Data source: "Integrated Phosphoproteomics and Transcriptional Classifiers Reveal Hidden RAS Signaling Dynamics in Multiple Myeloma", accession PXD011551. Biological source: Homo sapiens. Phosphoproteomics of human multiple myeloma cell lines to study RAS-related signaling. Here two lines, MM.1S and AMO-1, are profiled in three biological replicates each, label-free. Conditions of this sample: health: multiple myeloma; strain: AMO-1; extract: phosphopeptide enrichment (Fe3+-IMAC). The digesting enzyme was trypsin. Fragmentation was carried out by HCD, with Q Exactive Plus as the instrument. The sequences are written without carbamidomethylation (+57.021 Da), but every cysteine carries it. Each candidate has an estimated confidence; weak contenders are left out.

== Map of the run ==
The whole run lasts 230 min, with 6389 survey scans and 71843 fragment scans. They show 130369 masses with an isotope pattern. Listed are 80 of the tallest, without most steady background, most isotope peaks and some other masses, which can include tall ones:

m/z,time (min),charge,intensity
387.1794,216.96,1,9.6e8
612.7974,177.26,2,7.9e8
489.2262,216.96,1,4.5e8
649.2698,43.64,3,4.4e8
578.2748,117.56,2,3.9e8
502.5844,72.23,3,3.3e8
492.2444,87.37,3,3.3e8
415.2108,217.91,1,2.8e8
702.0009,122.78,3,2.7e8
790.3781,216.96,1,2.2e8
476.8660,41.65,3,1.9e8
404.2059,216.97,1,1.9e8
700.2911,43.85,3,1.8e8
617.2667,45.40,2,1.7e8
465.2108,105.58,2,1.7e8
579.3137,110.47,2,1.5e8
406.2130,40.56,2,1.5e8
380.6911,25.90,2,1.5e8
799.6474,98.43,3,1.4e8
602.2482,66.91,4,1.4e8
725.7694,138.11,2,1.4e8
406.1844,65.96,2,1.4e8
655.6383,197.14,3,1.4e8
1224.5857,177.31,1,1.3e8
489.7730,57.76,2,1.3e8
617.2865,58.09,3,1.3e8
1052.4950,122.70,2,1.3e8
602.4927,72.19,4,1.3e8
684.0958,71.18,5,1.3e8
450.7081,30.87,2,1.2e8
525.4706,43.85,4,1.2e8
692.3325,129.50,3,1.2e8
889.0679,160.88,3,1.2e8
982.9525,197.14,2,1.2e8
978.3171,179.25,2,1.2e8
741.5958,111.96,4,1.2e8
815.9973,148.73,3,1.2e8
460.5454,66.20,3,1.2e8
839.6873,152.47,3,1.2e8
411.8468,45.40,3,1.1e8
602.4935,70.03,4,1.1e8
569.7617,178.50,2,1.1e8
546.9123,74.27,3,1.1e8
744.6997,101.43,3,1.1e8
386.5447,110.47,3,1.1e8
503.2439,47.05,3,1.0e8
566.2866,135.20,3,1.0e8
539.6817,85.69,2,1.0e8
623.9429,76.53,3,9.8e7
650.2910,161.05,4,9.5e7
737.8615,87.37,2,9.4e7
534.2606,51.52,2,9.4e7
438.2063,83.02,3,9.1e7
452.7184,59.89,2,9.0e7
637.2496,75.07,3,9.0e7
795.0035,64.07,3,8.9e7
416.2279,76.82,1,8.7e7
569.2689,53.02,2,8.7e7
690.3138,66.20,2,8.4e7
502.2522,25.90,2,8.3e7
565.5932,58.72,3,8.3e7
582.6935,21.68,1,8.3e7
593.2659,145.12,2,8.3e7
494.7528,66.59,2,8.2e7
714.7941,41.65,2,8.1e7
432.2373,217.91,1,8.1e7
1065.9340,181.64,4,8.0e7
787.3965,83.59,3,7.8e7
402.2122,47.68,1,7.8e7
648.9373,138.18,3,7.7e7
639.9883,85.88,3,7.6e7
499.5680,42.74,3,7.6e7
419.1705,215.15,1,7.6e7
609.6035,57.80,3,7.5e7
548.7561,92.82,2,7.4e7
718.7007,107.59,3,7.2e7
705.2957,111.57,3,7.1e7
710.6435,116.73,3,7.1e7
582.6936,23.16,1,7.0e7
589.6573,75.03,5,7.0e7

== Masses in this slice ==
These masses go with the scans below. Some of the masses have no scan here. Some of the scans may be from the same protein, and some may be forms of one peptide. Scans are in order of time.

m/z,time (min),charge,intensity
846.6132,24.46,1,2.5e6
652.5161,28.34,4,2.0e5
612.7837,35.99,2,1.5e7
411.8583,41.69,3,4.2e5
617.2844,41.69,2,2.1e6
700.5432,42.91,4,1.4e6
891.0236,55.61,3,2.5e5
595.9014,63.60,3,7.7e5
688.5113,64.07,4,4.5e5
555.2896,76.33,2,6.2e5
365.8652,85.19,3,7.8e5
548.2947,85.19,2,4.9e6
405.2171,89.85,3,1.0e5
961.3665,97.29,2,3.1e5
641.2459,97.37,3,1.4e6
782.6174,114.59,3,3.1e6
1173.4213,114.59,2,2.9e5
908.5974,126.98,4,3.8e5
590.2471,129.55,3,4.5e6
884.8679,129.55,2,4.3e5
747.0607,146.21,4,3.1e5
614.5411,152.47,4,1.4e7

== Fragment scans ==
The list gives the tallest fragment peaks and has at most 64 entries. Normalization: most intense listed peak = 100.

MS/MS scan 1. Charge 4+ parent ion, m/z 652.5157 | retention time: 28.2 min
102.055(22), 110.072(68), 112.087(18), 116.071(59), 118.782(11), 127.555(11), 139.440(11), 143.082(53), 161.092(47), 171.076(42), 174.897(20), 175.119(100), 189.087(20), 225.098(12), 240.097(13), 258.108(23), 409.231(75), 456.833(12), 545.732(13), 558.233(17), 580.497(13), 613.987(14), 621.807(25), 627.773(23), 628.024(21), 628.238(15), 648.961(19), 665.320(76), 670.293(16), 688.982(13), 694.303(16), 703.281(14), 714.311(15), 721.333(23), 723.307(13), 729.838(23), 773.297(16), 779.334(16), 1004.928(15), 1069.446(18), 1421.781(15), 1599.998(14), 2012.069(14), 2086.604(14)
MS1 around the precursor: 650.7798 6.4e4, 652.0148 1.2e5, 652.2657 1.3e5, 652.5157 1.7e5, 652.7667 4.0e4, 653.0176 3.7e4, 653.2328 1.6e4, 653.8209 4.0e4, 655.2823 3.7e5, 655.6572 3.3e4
Likeliest peptide: STSSHGTDEM[+15.9949]ESSSYRDRS[+79.9663]PHR via the M+2 peak (low, 60%) / STSSHGTDEM[+15.9949]ESS[+79.9663]SYRDRSPHR via the M+2 peak (very low, 15%) / STSSHGTDEM[+15.9949]ESSS[+79.9663]YRDRSPHR via the M+2 peak (very low, 15%)
Peak labels (best match):
ion	m/z
y1	175.12
y3	409.23
y11 2+	714.31
b2	189.09
y10-H3PO4 2+	621.81
y11-H3PO4 2+	665.32
b2-H2O	171.08
b3-H2O	258.11
a2	161.09
SH internal	225.10
imm. E	102.06
imm. H	110.07
imm. R-NH3	112.09

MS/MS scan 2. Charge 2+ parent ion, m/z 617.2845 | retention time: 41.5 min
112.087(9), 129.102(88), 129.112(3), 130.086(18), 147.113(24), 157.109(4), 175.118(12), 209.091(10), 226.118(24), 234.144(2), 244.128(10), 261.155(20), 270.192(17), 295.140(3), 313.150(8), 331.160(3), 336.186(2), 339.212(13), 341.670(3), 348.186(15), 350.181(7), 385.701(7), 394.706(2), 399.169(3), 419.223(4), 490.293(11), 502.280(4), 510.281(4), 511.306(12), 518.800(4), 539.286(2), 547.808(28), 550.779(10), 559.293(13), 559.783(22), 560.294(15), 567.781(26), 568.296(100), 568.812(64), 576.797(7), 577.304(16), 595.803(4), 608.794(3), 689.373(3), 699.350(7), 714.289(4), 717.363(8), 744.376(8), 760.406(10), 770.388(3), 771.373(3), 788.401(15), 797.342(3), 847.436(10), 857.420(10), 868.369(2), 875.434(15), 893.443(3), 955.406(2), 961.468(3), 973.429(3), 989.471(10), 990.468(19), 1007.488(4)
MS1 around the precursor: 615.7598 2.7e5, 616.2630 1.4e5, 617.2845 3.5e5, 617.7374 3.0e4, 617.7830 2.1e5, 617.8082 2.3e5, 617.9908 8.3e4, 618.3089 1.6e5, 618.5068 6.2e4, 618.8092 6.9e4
Likeliest peptide: RLS[+79.9663]YNTASNK (high, 99%)
Peak labels:
ion	m/z
y1	147.11
y2	261.16
y3	348.19
y4	419.22
b2	270.19
b5	714.29
y1-H2O	129.10
y1-NH3	130.09
y2-NH3	244.13
y3-NH3	331.16
b3-H3PO4	339.21
b4-H3PO4	502.28
b6-H3PO4	717.36
b6-H2O 2+	399.17
b7-H3PO4	788.40
b7-H2O	868.37
b7-H3PO4 2+	394.71
b8-H3PO4	875.43
b8-H2O	955.41
b9-H3PO4	989.47
a1	129.11
precursor-H3PO4 2+	568.30
imm. R-NH3	112.09

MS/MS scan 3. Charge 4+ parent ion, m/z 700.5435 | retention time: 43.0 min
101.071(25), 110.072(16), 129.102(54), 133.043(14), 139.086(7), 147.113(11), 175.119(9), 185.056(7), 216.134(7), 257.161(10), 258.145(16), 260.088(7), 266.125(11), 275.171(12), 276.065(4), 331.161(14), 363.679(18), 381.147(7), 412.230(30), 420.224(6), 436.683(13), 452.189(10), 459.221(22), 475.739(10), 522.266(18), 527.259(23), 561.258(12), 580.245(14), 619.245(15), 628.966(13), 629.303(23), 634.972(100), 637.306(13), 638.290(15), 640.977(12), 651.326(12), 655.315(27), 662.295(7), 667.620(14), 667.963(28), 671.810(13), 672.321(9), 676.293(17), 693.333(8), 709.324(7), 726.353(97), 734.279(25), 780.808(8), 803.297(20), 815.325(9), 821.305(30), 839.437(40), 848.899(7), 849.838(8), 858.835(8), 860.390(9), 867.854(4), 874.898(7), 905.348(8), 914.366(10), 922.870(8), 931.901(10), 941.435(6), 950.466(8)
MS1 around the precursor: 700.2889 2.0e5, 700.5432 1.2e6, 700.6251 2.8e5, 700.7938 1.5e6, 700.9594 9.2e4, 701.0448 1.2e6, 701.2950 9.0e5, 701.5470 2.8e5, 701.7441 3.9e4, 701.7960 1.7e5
Likeliest peptide: KSDGACDSPSS[+79.9663]DKENSSQIAQDHQK (low, 50%) / KSDGACDSPSSDKENSS[+79.9663]QIAQDHQK (very low, 20%) / KSDGACDSPSSDKENS[+79.9663]SQIAQDHQK (very low, 20%) / KSDGACDSPS[+79.9663]SDKENSSQIAQDHQK (very low, 5%)
Peak labels (best match):
ion	m/z
y1	147.11
y2	275.17
y3	412.23
y4	527.26
y5	655.32
y6	726.35
y6 2+	363.68
y7	839.44
y7 2+	420.22
b2	216.13
b3	331.16
b5	459.22
b6	619.25
b7	734.28
b8	821.31
y1-H2O	129.10
y2-H2O	257.16
y2-NH3	258.15
y5-H2O	637.31
y5-NH3	638.29
y6-NH3	709.32
y8-NH3	950.47
y8-NH3 2+	475.74
y15-H3PO4 2+	848.90
b8-H2O	803.30
b15-H3PO4 2+	780.81
b17-H3PO4 2+	867.85
SDG internal	260.09
HQ internal	266.13
CD internal	276.07
AQDH internal	452.19
imm. Q	101.07
imm. H	110.07
imm. C(cam)	133.04

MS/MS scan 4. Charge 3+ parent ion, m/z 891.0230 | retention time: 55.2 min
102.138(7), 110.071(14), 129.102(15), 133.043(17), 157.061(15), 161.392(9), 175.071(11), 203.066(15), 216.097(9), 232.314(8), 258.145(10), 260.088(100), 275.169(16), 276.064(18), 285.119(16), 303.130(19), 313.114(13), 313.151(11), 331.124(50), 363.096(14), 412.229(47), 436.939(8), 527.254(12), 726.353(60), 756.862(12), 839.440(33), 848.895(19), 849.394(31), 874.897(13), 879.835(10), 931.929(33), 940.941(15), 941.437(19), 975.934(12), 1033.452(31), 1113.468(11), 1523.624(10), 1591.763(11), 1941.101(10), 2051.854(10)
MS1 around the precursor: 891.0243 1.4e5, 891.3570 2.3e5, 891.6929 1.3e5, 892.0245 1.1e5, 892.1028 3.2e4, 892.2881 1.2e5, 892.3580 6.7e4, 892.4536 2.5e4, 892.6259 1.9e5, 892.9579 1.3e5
Likeliest peptide: SDGACDSPSS[+79.9663]DKENSSQIAQDHQK (low, 45%) / SDGACDSPSSDKENS[+79.9663]SQIAQDHQK (very low, 25%) / SDGACDSPSSDKENSS[+79.9663]QIAQDHQK (very low, 20%) / SDGACDSPS[+79.9663]SDKENSSQIAQDHQK (very low, 5%)
Peak labels (best match):
ion	m/z
y2	275.17
y3	412.23
y4	527.25
y6	726.35
y7	839.44
y13 2+	756.86
y18 2+	1033.45
b2	203.07
b3	260.09
b4	331.12
y1-H2O	129.10
y2-NH3	258.15
y15-H3PO4 2+	848.90
y17-H3PO4 2+	940.94
b4-H2O	313.11
a2	175.07
a4	303.13
SQ internal	216.10
CD internal	276.06
CDS internal	363.10
imm. H	110.07
imm. C(cam)	133.04
y15-H3PO4 2+ isotope	849.39
y17-H3PO4 2+ isotope	941.44

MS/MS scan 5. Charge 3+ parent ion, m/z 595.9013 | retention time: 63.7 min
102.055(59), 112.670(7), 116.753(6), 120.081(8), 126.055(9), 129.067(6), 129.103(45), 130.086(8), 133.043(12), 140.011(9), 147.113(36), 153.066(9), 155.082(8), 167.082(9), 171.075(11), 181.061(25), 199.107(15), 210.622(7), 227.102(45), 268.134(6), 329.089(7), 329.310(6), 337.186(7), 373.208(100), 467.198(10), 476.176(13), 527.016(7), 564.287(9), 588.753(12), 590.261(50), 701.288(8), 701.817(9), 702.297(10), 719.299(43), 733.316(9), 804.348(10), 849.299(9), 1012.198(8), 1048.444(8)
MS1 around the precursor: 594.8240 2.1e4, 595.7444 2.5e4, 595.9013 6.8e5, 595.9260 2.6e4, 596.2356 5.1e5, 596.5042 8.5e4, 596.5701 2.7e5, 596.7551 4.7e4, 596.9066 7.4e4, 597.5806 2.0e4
Likeliest peptide: ESS[+79.9663]PEKEAEEGCPEK (medium, 80%) / ES[+79.9663]SPEKEAEEGCPEK (very low, 20%)
Peak labels (best match):
ion	m/z
y1	147.11
y3	373.21
y5	590.26
y6	719.30
y9	1048.44
y10 2+	588.75
y12 2+	701.82
y1-H2O	129.10
y1-NH3	130.09
y6-H2O	701.29
b7-H2O	849.30
a1	102.06
PE-CO internal	199.11
PE internal	227.10
imm. C(cam)	133.04

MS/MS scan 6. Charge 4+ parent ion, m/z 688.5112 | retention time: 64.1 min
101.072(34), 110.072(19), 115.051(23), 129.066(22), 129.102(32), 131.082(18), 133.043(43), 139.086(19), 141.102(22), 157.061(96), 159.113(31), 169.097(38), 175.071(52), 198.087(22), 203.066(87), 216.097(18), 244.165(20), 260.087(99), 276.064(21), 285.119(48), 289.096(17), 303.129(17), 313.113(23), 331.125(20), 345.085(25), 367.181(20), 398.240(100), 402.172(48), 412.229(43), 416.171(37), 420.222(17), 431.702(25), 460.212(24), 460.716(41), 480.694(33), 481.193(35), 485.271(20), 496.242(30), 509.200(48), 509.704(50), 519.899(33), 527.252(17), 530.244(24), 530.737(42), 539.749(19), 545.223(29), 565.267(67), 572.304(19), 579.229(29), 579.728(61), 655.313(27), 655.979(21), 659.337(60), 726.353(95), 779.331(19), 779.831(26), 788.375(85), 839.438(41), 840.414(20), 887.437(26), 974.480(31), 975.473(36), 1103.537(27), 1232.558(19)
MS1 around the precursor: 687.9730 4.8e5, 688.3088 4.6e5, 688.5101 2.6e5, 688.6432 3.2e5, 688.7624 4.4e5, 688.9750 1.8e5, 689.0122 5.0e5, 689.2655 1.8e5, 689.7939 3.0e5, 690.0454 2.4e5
Likeliest peptide: SDGACDS[+79.9663]PS[+79.9663]SDKENSSQIAQDHQK (very low, 20%) / SDGACDS[+79.9663]PSS[+79.9663]DKENSSQIAQDHQK (very low, 20%) / SDGACDS[+79.9663]PSSDKENS[+79.9663]SQIAQDHQK (very low, 20%) / SDGACDS[+79.9663]PSSDKENSS[+79.9663]QIAQDHQK (very low, 5%)
Peak labels (best match):
ion	m/z
y3	412.23
y4	527.25
y5	655.31
y6	726.35
y7	839.44
y7 2+	420.22
b2	203.07
b3	260.09
b4	331.13
y1-H2O	129.10
b4-H2O	313.11
a2	175.07
a4	303.13
GAC internal	289.10
imm. Q	101.07
imm. H	110.07
imm. C(cam)	133.04

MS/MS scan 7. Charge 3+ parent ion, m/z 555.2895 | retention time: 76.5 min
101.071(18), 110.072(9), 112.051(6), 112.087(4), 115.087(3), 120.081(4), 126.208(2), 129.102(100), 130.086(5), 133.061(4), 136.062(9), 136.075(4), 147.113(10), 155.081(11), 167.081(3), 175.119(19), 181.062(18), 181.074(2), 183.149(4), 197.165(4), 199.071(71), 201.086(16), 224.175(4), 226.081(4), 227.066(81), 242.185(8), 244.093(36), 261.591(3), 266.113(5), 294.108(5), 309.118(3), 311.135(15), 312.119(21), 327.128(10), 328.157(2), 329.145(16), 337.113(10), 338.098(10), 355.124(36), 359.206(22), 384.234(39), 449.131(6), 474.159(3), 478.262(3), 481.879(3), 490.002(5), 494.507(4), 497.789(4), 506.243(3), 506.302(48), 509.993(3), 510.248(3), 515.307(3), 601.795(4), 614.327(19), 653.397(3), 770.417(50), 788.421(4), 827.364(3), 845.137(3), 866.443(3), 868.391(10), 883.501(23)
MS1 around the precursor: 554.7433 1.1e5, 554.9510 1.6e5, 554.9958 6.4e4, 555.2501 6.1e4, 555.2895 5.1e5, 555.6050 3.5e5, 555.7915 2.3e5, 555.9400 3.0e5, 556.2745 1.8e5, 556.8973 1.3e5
Likeliest peptide: KIYCTDLRNPDIR (very low, 35%)
Peak labels:
ion	m/z
y1	175.12
y5	614.33
y6	770.42
y7	883.50
b2	242.19
b2-H2O	224.18
imm. R-NH3	112.09
imm. Y	136.08

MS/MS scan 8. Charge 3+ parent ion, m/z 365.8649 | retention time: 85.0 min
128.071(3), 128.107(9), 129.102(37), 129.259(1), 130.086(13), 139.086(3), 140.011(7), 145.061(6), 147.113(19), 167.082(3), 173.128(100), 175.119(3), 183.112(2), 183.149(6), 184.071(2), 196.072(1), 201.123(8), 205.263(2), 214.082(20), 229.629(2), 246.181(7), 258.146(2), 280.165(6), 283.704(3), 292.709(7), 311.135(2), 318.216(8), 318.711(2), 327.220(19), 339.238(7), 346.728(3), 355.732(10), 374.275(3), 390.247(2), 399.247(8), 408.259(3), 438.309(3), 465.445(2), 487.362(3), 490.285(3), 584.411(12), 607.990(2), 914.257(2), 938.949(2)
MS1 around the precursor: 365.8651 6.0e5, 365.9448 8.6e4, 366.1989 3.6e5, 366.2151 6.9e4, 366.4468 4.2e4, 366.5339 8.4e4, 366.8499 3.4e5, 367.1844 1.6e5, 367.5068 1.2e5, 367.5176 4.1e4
Likeliest peptide: SLSGS[+79.9663]PLKVK (high, 99%)
Peak labels:
ion	m/z
y1	147.11
y2	246.18
y3	374.28
y4	487.36
y5	584.41
y5 2+	292.71
b2	201.12
y1-H2O	129.10
y1-NH3	130.09
y6-H3PO4 2+	327.22
y7-H3PO4 2+	355.73
y8-H3PO4 2+	399.25
b2-H2O	183.11
a2	173.13
SG internal	145.06
LSG internal	258.15
PLK internal	339.24
PLKV internal	438.31

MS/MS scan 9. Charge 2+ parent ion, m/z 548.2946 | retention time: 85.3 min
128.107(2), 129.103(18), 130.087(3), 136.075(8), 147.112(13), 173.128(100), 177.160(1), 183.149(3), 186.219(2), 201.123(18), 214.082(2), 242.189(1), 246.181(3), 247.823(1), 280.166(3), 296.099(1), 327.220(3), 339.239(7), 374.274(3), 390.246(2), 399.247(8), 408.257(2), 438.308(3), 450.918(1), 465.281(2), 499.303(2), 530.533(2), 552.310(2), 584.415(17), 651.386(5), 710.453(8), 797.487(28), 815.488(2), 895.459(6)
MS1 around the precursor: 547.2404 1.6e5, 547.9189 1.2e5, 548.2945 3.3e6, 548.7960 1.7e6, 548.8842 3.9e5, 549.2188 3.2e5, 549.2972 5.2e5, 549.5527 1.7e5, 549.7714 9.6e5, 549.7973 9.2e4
Same neutral mass as scan 8, at another charge and at about the same time. The peaks in common include scan 8's b2, y1, y2, y3 and y5.
Likeliest peptide: SLSGS[+79.9663]PLKVK (high, 98%)
Peak labels:
ion	m/z
y1	147.11
y2	246.18
y3	374.27
y5	584.42
y8	895.46
b2	201.12
y1-H2O	129.10
y1-NH3	130.09
y6-H3PO4 2+	327.22
y7-H3PO4	710.45
y8-H3PO4	797.49
y8-H3PO4 2+	399.25
a2	173.13
precursor-H3PO4 2+	499.30
PLK internal	339.24
PLKV internal	438.31

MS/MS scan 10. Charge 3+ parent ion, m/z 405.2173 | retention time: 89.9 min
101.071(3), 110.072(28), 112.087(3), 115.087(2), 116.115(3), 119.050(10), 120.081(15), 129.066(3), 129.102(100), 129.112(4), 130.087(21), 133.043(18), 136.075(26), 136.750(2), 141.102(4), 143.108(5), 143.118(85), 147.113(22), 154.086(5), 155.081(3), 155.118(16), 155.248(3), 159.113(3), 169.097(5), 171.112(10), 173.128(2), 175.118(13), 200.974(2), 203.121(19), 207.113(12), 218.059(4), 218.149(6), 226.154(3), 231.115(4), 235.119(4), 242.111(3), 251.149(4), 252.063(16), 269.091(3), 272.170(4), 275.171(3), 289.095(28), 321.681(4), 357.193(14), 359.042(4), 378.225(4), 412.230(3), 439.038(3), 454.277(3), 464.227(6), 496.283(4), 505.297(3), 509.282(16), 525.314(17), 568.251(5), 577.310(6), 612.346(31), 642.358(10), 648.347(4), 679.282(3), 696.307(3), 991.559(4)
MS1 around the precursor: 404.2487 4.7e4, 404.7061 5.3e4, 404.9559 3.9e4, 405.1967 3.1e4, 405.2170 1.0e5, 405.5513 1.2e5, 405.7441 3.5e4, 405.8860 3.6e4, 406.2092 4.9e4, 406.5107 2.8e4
Likeliest peptide: GLCGAIHSSIAK (fairly high, 95%)
Peak labels:
ion	m/z
y1	147.11
y2	218.15
y5	505.30
y6	642.36
y6 2+	321.68
y7 2+	378.23
b2	171.11
y1-H2O	129.10
y1-NH3	130.09
a2	143.12
CGA internal	289.10
imm. H	110.07
imm. C(cam)	133.04

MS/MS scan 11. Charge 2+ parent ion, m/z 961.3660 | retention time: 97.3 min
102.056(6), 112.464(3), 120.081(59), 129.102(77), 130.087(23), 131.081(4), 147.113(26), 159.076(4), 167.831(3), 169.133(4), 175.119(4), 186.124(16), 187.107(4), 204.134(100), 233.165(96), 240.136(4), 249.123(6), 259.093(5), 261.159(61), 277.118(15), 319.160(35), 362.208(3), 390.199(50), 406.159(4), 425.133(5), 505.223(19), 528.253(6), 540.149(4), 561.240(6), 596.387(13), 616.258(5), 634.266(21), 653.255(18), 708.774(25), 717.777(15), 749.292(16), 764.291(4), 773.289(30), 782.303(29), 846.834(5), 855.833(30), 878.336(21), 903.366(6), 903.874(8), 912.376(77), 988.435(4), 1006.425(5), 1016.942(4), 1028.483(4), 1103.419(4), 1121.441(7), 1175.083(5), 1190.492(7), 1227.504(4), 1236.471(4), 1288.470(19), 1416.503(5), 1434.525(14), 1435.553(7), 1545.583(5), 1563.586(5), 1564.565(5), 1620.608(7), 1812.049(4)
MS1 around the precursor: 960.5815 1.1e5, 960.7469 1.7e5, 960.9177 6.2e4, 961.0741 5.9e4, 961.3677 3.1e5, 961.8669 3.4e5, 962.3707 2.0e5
Likeliest peptide: LFEES[+79.9663]DDKEDEDADGK (high, 99%)
Peak labels:
ion	m/z
y1	147.11
y2	204.13
y3	319.16
y5	505.22
y6	634.27
y7	749.29
y8	878.34
y9	1006.43
y10	1121.44
y10 2+	561.24
y11	1236.47
b2	261.16
b3	390.20
b10	1288.47
y1-H2O	129.10
y1-NH3	130.09
y2-H2O	186.12
y2-NH3	187.11
y6-H2O	616.26
y9-H2O	988.44
y12-H3PO4 2+	653.26
y13-H3PO4	1434.53
y14-H3PO4	1563.59
y14-H3PO4 2+	782.30
y15-H3PO4 2+	855.83
b10-H3PO4	1190.49
b12-H3PO4 2+	717.78
b14-H3PO4	1620.61
a2	233.17
a3	362.21
precursor-H3PO4 2+	912.38
FE-CO internal	249.12
EE internal	259.09
FE internal	277.12
FEE internal	406.16
imm. E	102.06
imm. F	120.08

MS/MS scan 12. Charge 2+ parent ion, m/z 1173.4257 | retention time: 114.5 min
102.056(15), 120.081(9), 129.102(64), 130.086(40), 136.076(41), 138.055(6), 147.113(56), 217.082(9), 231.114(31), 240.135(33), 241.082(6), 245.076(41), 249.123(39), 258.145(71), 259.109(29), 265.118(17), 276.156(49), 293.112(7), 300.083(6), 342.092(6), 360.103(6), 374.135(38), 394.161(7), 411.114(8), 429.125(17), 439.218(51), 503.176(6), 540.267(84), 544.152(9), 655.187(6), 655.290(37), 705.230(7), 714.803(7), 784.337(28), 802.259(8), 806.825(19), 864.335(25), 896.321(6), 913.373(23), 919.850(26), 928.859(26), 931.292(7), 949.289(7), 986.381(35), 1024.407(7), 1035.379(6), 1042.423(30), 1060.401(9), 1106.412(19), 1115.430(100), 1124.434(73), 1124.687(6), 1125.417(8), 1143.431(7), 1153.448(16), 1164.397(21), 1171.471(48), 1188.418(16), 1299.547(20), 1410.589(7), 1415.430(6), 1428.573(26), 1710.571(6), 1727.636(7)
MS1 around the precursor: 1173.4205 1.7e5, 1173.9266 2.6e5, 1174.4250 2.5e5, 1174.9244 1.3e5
Likeliest peptide: EFDEDS[+79.9663]DEKEEEEDTYEK (high, 99%)
Peak labels:
ion	m/z
y1	147.11
y2	276.16
y3	439.22
y4	540.27
y5	655.29
y6	784.34
y7	913.37
y8	1042.42
y9	1171.47
y10	1299.55
y11 2+	714.80
y16 2+	1035.38
y1-H2O	129.10
y1-NH3	130.09
y2-H2O	258.15
y8-H2O	1024.41
y9-H2O	1153.45
y11-H2O	1410.59
y13-H3PO4 2+	806.83
y14-H3PO4 2+	864.34
y15-H3PO4 2+	928.86
y16-H3PO4 2+	986.38
b2-H2O	259.11
b3-H2O	374.14
b4-H2O	503.18
b6-H3PO4	705.23
b11-H2O	1415.43
a1	102.06
a2	249.12
precursor-H3PO4 2+	1124.43
precursor-H2O 2+	1164.40
DT internal	217.08
DE internal	245.08
TY internal	265.12
YE internal	293.11
DED-H2O internal	342.09
DED internal	360.10
TYE internal	394.16
imm. F	120.08
imm. Y	136.08

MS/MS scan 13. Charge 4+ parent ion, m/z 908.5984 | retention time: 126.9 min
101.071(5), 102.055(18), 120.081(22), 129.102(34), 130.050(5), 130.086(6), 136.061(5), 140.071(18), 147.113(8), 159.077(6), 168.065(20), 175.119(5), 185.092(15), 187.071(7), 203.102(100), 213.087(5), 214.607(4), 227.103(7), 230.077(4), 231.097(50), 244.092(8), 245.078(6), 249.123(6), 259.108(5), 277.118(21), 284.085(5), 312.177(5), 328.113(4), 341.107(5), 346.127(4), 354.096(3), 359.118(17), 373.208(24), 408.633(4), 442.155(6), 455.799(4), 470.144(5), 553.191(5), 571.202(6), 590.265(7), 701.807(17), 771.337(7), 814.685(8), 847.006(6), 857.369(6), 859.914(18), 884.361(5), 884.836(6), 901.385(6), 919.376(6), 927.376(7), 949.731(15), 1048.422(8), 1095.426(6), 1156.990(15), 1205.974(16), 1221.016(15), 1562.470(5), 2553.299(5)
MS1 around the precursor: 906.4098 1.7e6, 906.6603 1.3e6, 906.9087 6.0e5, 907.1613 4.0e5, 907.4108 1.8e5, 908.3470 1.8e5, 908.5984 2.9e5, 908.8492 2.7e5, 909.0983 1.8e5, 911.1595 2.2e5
Likeliest peptide: TEDGGEFEEGASENNAKES[+79.9663]S[+79.9663]PEKEAEEGCPEK via the M+1 peak (low, 40%) / TEDGGEFEEGAS[+79.9663]ENNAKESS[+79.9663]PEKEAEEGCPEK via the M+1 peak (very low, 35%) / TEDGGEFEEGAS[+79.9663]ENNAKES[+79.9663]SPEKEAEEGCPEK via the M+1 peak (very low, 10%)
Peak labels (best match):
ion	m/z
y1	147.11
y3	373.21
y5	590.27
y8	919.38
y9	1048.42
y12 2+	701.81
b2	231.10
b3	346.13
y1-H2O	129.10
y1-NH3	130.09
y8-H2O	901.39
y21-H3PO4 2+	1205.97
b2-H2O	213.09
b3-H2O	328.11
b5-H2O	442.16
b6-H2O	571.20
a2	203.10
AS internal	159.08
GE internal	187.07
PE internal	227.10
DGG internal	230.08
EN internal	244.09
ED internal	245.08
EF-CO internal	249.12
EF-H2O internal	259.11
EF internal	277.12
EDGG internal	359.12
imm. E	102.06
imm. F	120.08

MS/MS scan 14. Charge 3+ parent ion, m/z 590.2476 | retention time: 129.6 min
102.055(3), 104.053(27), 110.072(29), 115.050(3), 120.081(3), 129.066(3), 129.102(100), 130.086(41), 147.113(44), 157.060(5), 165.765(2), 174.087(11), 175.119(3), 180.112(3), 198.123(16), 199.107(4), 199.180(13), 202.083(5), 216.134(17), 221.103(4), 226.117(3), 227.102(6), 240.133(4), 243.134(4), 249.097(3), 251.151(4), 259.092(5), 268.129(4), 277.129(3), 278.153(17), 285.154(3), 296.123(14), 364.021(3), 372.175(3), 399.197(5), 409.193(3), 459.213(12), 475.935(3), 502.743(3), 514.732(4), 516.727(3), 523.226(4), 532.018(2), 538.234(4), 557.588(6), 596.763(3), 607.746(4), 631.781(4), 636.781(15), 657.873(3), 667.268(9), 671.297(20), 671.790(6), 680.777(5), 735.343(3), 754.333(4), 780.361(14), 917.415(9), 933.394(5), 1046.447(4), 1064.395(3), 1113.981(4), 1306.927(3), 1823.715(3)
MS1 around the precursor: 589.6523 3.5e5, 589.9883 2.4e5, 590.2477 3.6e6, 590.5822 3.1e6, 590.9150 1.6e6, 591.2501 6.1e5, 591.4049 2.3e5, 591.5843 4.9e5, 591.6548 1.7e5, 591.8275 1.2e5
Likeliest peptide: NSKS[+79.9663]PEEHLEEMMK (high, 99%)
Peak labels:
ion	m/z
y1	147.11
y2	278.15
y3	409.19
y4	538.23
y5	667.27
y6	780.36
y7	917.42
y7 2+	459.21
y8	1046.45
y10 2+	636.78
b2	202.08
b11 2+	680.78
y1-H2O	129.10
y1-NH3	130.09
y8-H2O 2+	514.73
y11-H3PO4 2+	671.30
y12-H3PO4 2+	735.34
b4-H3PO4	399.20
b7-H3PO4	754.33
b9-H3PO4 2+	502.74
b10-NH3 2+	607.75
b11-H3PO4 2+	631.78
a2	174.09
precursor-H3PO4 3+	557.59
SK-H2O internal	198.12
PE-CO internal	199.11
SK internal	216.13
PE internal	227.10
LE internal	243.13
HL internal	251.15
EE internal	259.09
LEE internal	372.18
imm. E	102.06
imm. M	104.05
imm. H	110.07

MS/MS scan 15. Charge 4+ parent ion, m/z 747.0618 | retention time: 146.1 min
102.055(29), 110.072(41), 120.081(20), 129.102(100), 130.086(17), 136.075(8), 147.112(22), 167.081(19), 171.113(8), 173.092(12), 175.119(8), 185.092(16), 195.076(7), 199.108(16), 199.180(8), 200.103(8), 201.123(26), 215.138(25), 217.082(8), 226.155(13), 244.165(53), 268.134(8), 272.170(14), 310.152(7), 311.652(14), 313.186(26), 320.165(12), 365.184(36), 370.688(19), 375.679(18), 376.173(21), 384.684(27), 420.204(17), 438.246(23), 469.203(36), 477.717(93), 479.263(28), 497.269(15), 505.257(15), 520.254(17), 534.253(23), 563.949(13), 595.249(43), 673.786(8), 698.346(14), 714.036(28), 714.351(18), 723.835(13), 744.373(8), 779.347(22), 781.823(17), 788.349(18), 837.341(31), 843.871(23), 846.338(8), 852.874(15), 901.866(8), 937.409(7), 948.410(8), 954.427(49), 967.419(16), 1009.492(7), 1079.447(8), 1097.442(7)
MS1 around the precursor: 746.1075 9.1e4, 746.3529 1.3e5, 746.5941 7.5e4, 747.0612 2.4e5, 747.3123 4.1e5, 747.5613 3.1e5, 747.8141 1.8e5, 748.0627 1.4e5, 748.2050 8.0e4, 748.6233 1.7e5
Likeliest peptide: KTAHNSEADLEES[+79.9663]FNEHELEPSS[+79.9663]PK (fairly high, 95%) / KTAHNSEADLEES[+79.9663]FNEHELEPS[+79.9663]SPK (very low, 5%)
Peak labels (best match):
ion	m/z
y1	147.11
y2	244.17
y5	595.25
y11 2+	673.79
b4	438.25
b6 2+	320.17
b7 2+	384.68
b8 2+	420.20
b9	954.43
b9 2+	477.72
b10 2+	534.25
y1-H2O	129.10
y1-NH3	130.09
y2-H2O	226.16
y3-H3PO4	313.19
y5-H3PO4	497.27
y8-H2O	948.41
y13-H3PO4 2+	781.82
y16-H3PO4 2+	967.42
b5-NH3 2+	268.13
b6-NH3 2+	311.65
b7-H2O 2+	375.68
b7-NH3 2+	376.17
b9-NH3	937.41
b9-NH3 2+	469.20
PS-H2O internal	167.08
TA internal	173.09
PS internal	185.09
SE internal	217.08
TAH internal	310.15
imm. E	102.06
imm. H	110.07
imm. F	120.08

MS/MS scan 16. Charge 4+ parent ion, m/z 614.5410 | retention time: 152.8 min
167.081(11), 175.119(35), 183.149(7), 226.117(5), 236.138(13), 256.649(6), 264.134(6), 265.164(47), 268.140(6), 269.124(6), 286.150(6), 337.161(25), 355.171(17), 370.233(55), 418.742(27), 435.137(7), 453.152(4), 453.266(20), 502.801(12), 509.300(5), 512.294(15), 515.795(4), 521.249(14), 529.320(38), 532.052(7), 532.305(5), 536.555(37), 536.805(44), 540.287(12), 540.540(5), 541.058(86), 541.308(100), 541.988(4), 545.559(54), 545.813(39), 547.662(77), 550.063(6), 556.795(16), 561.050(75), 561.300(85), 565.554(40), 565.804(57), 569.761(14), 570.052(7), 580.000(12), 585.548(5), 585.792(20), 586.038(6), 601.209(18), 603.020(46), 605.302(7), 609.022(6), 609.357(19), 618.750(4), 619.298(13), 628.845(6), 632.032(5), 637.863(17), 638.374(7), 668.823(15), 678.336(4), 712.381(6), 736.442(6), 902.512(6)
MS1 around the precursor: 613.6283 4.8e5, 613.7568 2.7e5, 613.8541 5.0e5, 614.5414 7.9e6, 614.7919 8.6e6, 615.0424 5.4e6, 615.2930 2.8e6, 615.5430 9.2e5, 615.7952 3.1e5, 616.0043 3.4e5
Likeliest peptide: not identified

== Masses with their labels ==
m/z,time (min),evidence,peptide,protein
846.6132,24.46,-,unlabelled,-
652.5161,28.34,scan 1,STSSHGTDEM[+15.9949]ESSSYRDRS[+79.9663]PHR via the M+2 peak (site uncertain),PHF6
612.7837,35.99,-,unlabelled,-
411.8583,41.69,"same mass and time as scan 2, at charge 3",RLS[+79.9663]YNTASNK,RPL34
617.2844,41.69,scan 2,RLS[+79.9663]YNTASNK,RPL34
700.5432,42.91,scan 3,KSDGACDSPSS[+79.9663]DKENSSQIAQDHQK (site uncertain),BAZ1B
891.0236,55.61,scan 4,SDGACDSPSS[+79.9663]DKENSSQIAQDHQK (site uncertain),BAZ1B
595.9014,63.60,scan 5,ESS[+79.9663]PEKEAEEGCPEK (site uncertain),HTATSF1
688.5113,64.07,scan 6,SDGACDS[+79.9663]PS[+79.9663]SDKENSSQIAQDHQK (only a guess),"BAZ1B, if the peptide is right"
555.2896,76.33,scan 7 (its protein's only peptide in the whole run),KIYCTDLRNPDIR (only a guess),"WDR48, if the peptide is right (rests on one peptide)"
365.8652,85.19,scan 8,SLSGS[+79.9663]PLKVK,BAZ1B
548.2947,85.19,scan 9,SLSGS[+79.9663]PLKVK,BAZ1B
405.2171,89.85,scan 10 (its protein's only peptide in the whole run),GLCGAIHSSIAK,ATP5F1C (rests on one peptide)
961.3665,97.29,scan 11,LFEES[+79.9663]DDKEDEDADGK,HTATSF1
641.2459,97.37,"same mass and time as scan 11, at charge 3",LFEES[+79.9663]DDKEDEDADGK,HTATSF1
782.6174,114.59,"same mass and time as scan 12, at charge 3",EFDEDS[+79.9663]DEKEEEEDTYEK,HTATSF1
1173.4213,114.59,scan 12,EFDEDS[+79.9663]DEKEEEEDTYEK,HTATSF1
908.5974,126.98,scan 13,TEDGGEFEEGASENNAKES[+79.9663]S[+79.9663]PEKEAEEGCPEK via the M+1 peak (site uncertain),HTATSF1
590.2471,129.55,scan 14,NSKS[+79.9663]PEEHLEEMMK,BAZ1B
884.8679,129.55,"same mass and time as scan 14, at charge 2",NSKS[+79.9663]PEEHLEEMMK,BAZ1B
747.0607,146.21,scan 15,KTAHNSEADLEES[+79.9663]FNEHELEPSS[+79.9663]PK (site uncertain),PHF6
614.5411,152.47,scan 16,unlabelled,-

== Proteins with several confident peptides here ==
- Scans 1 and 15: 2 peptides of PHD finger protein 6 (PHF6, Q8IWS0). These scans cover residues 133-157 and 181-202 of its 365 residues.
- Scans 3, 4, 8, 9 and 14: 4 peptides of Tyrosine-protein kinase BAZ1B (BAZ1B, Q9UIG0). These scans cover residues 151-175, 345-354 and 358-371 of its 1483 residues. Scan 6 may belong here too.
- Scans 5, 11, 12 and 13: 4 peptides of 17S U2 SnRNP complex component HTATSF1 (HTATSF1, O43719). These scans cover residues 434-465, 619-636 and 672-687 of its 755 residues.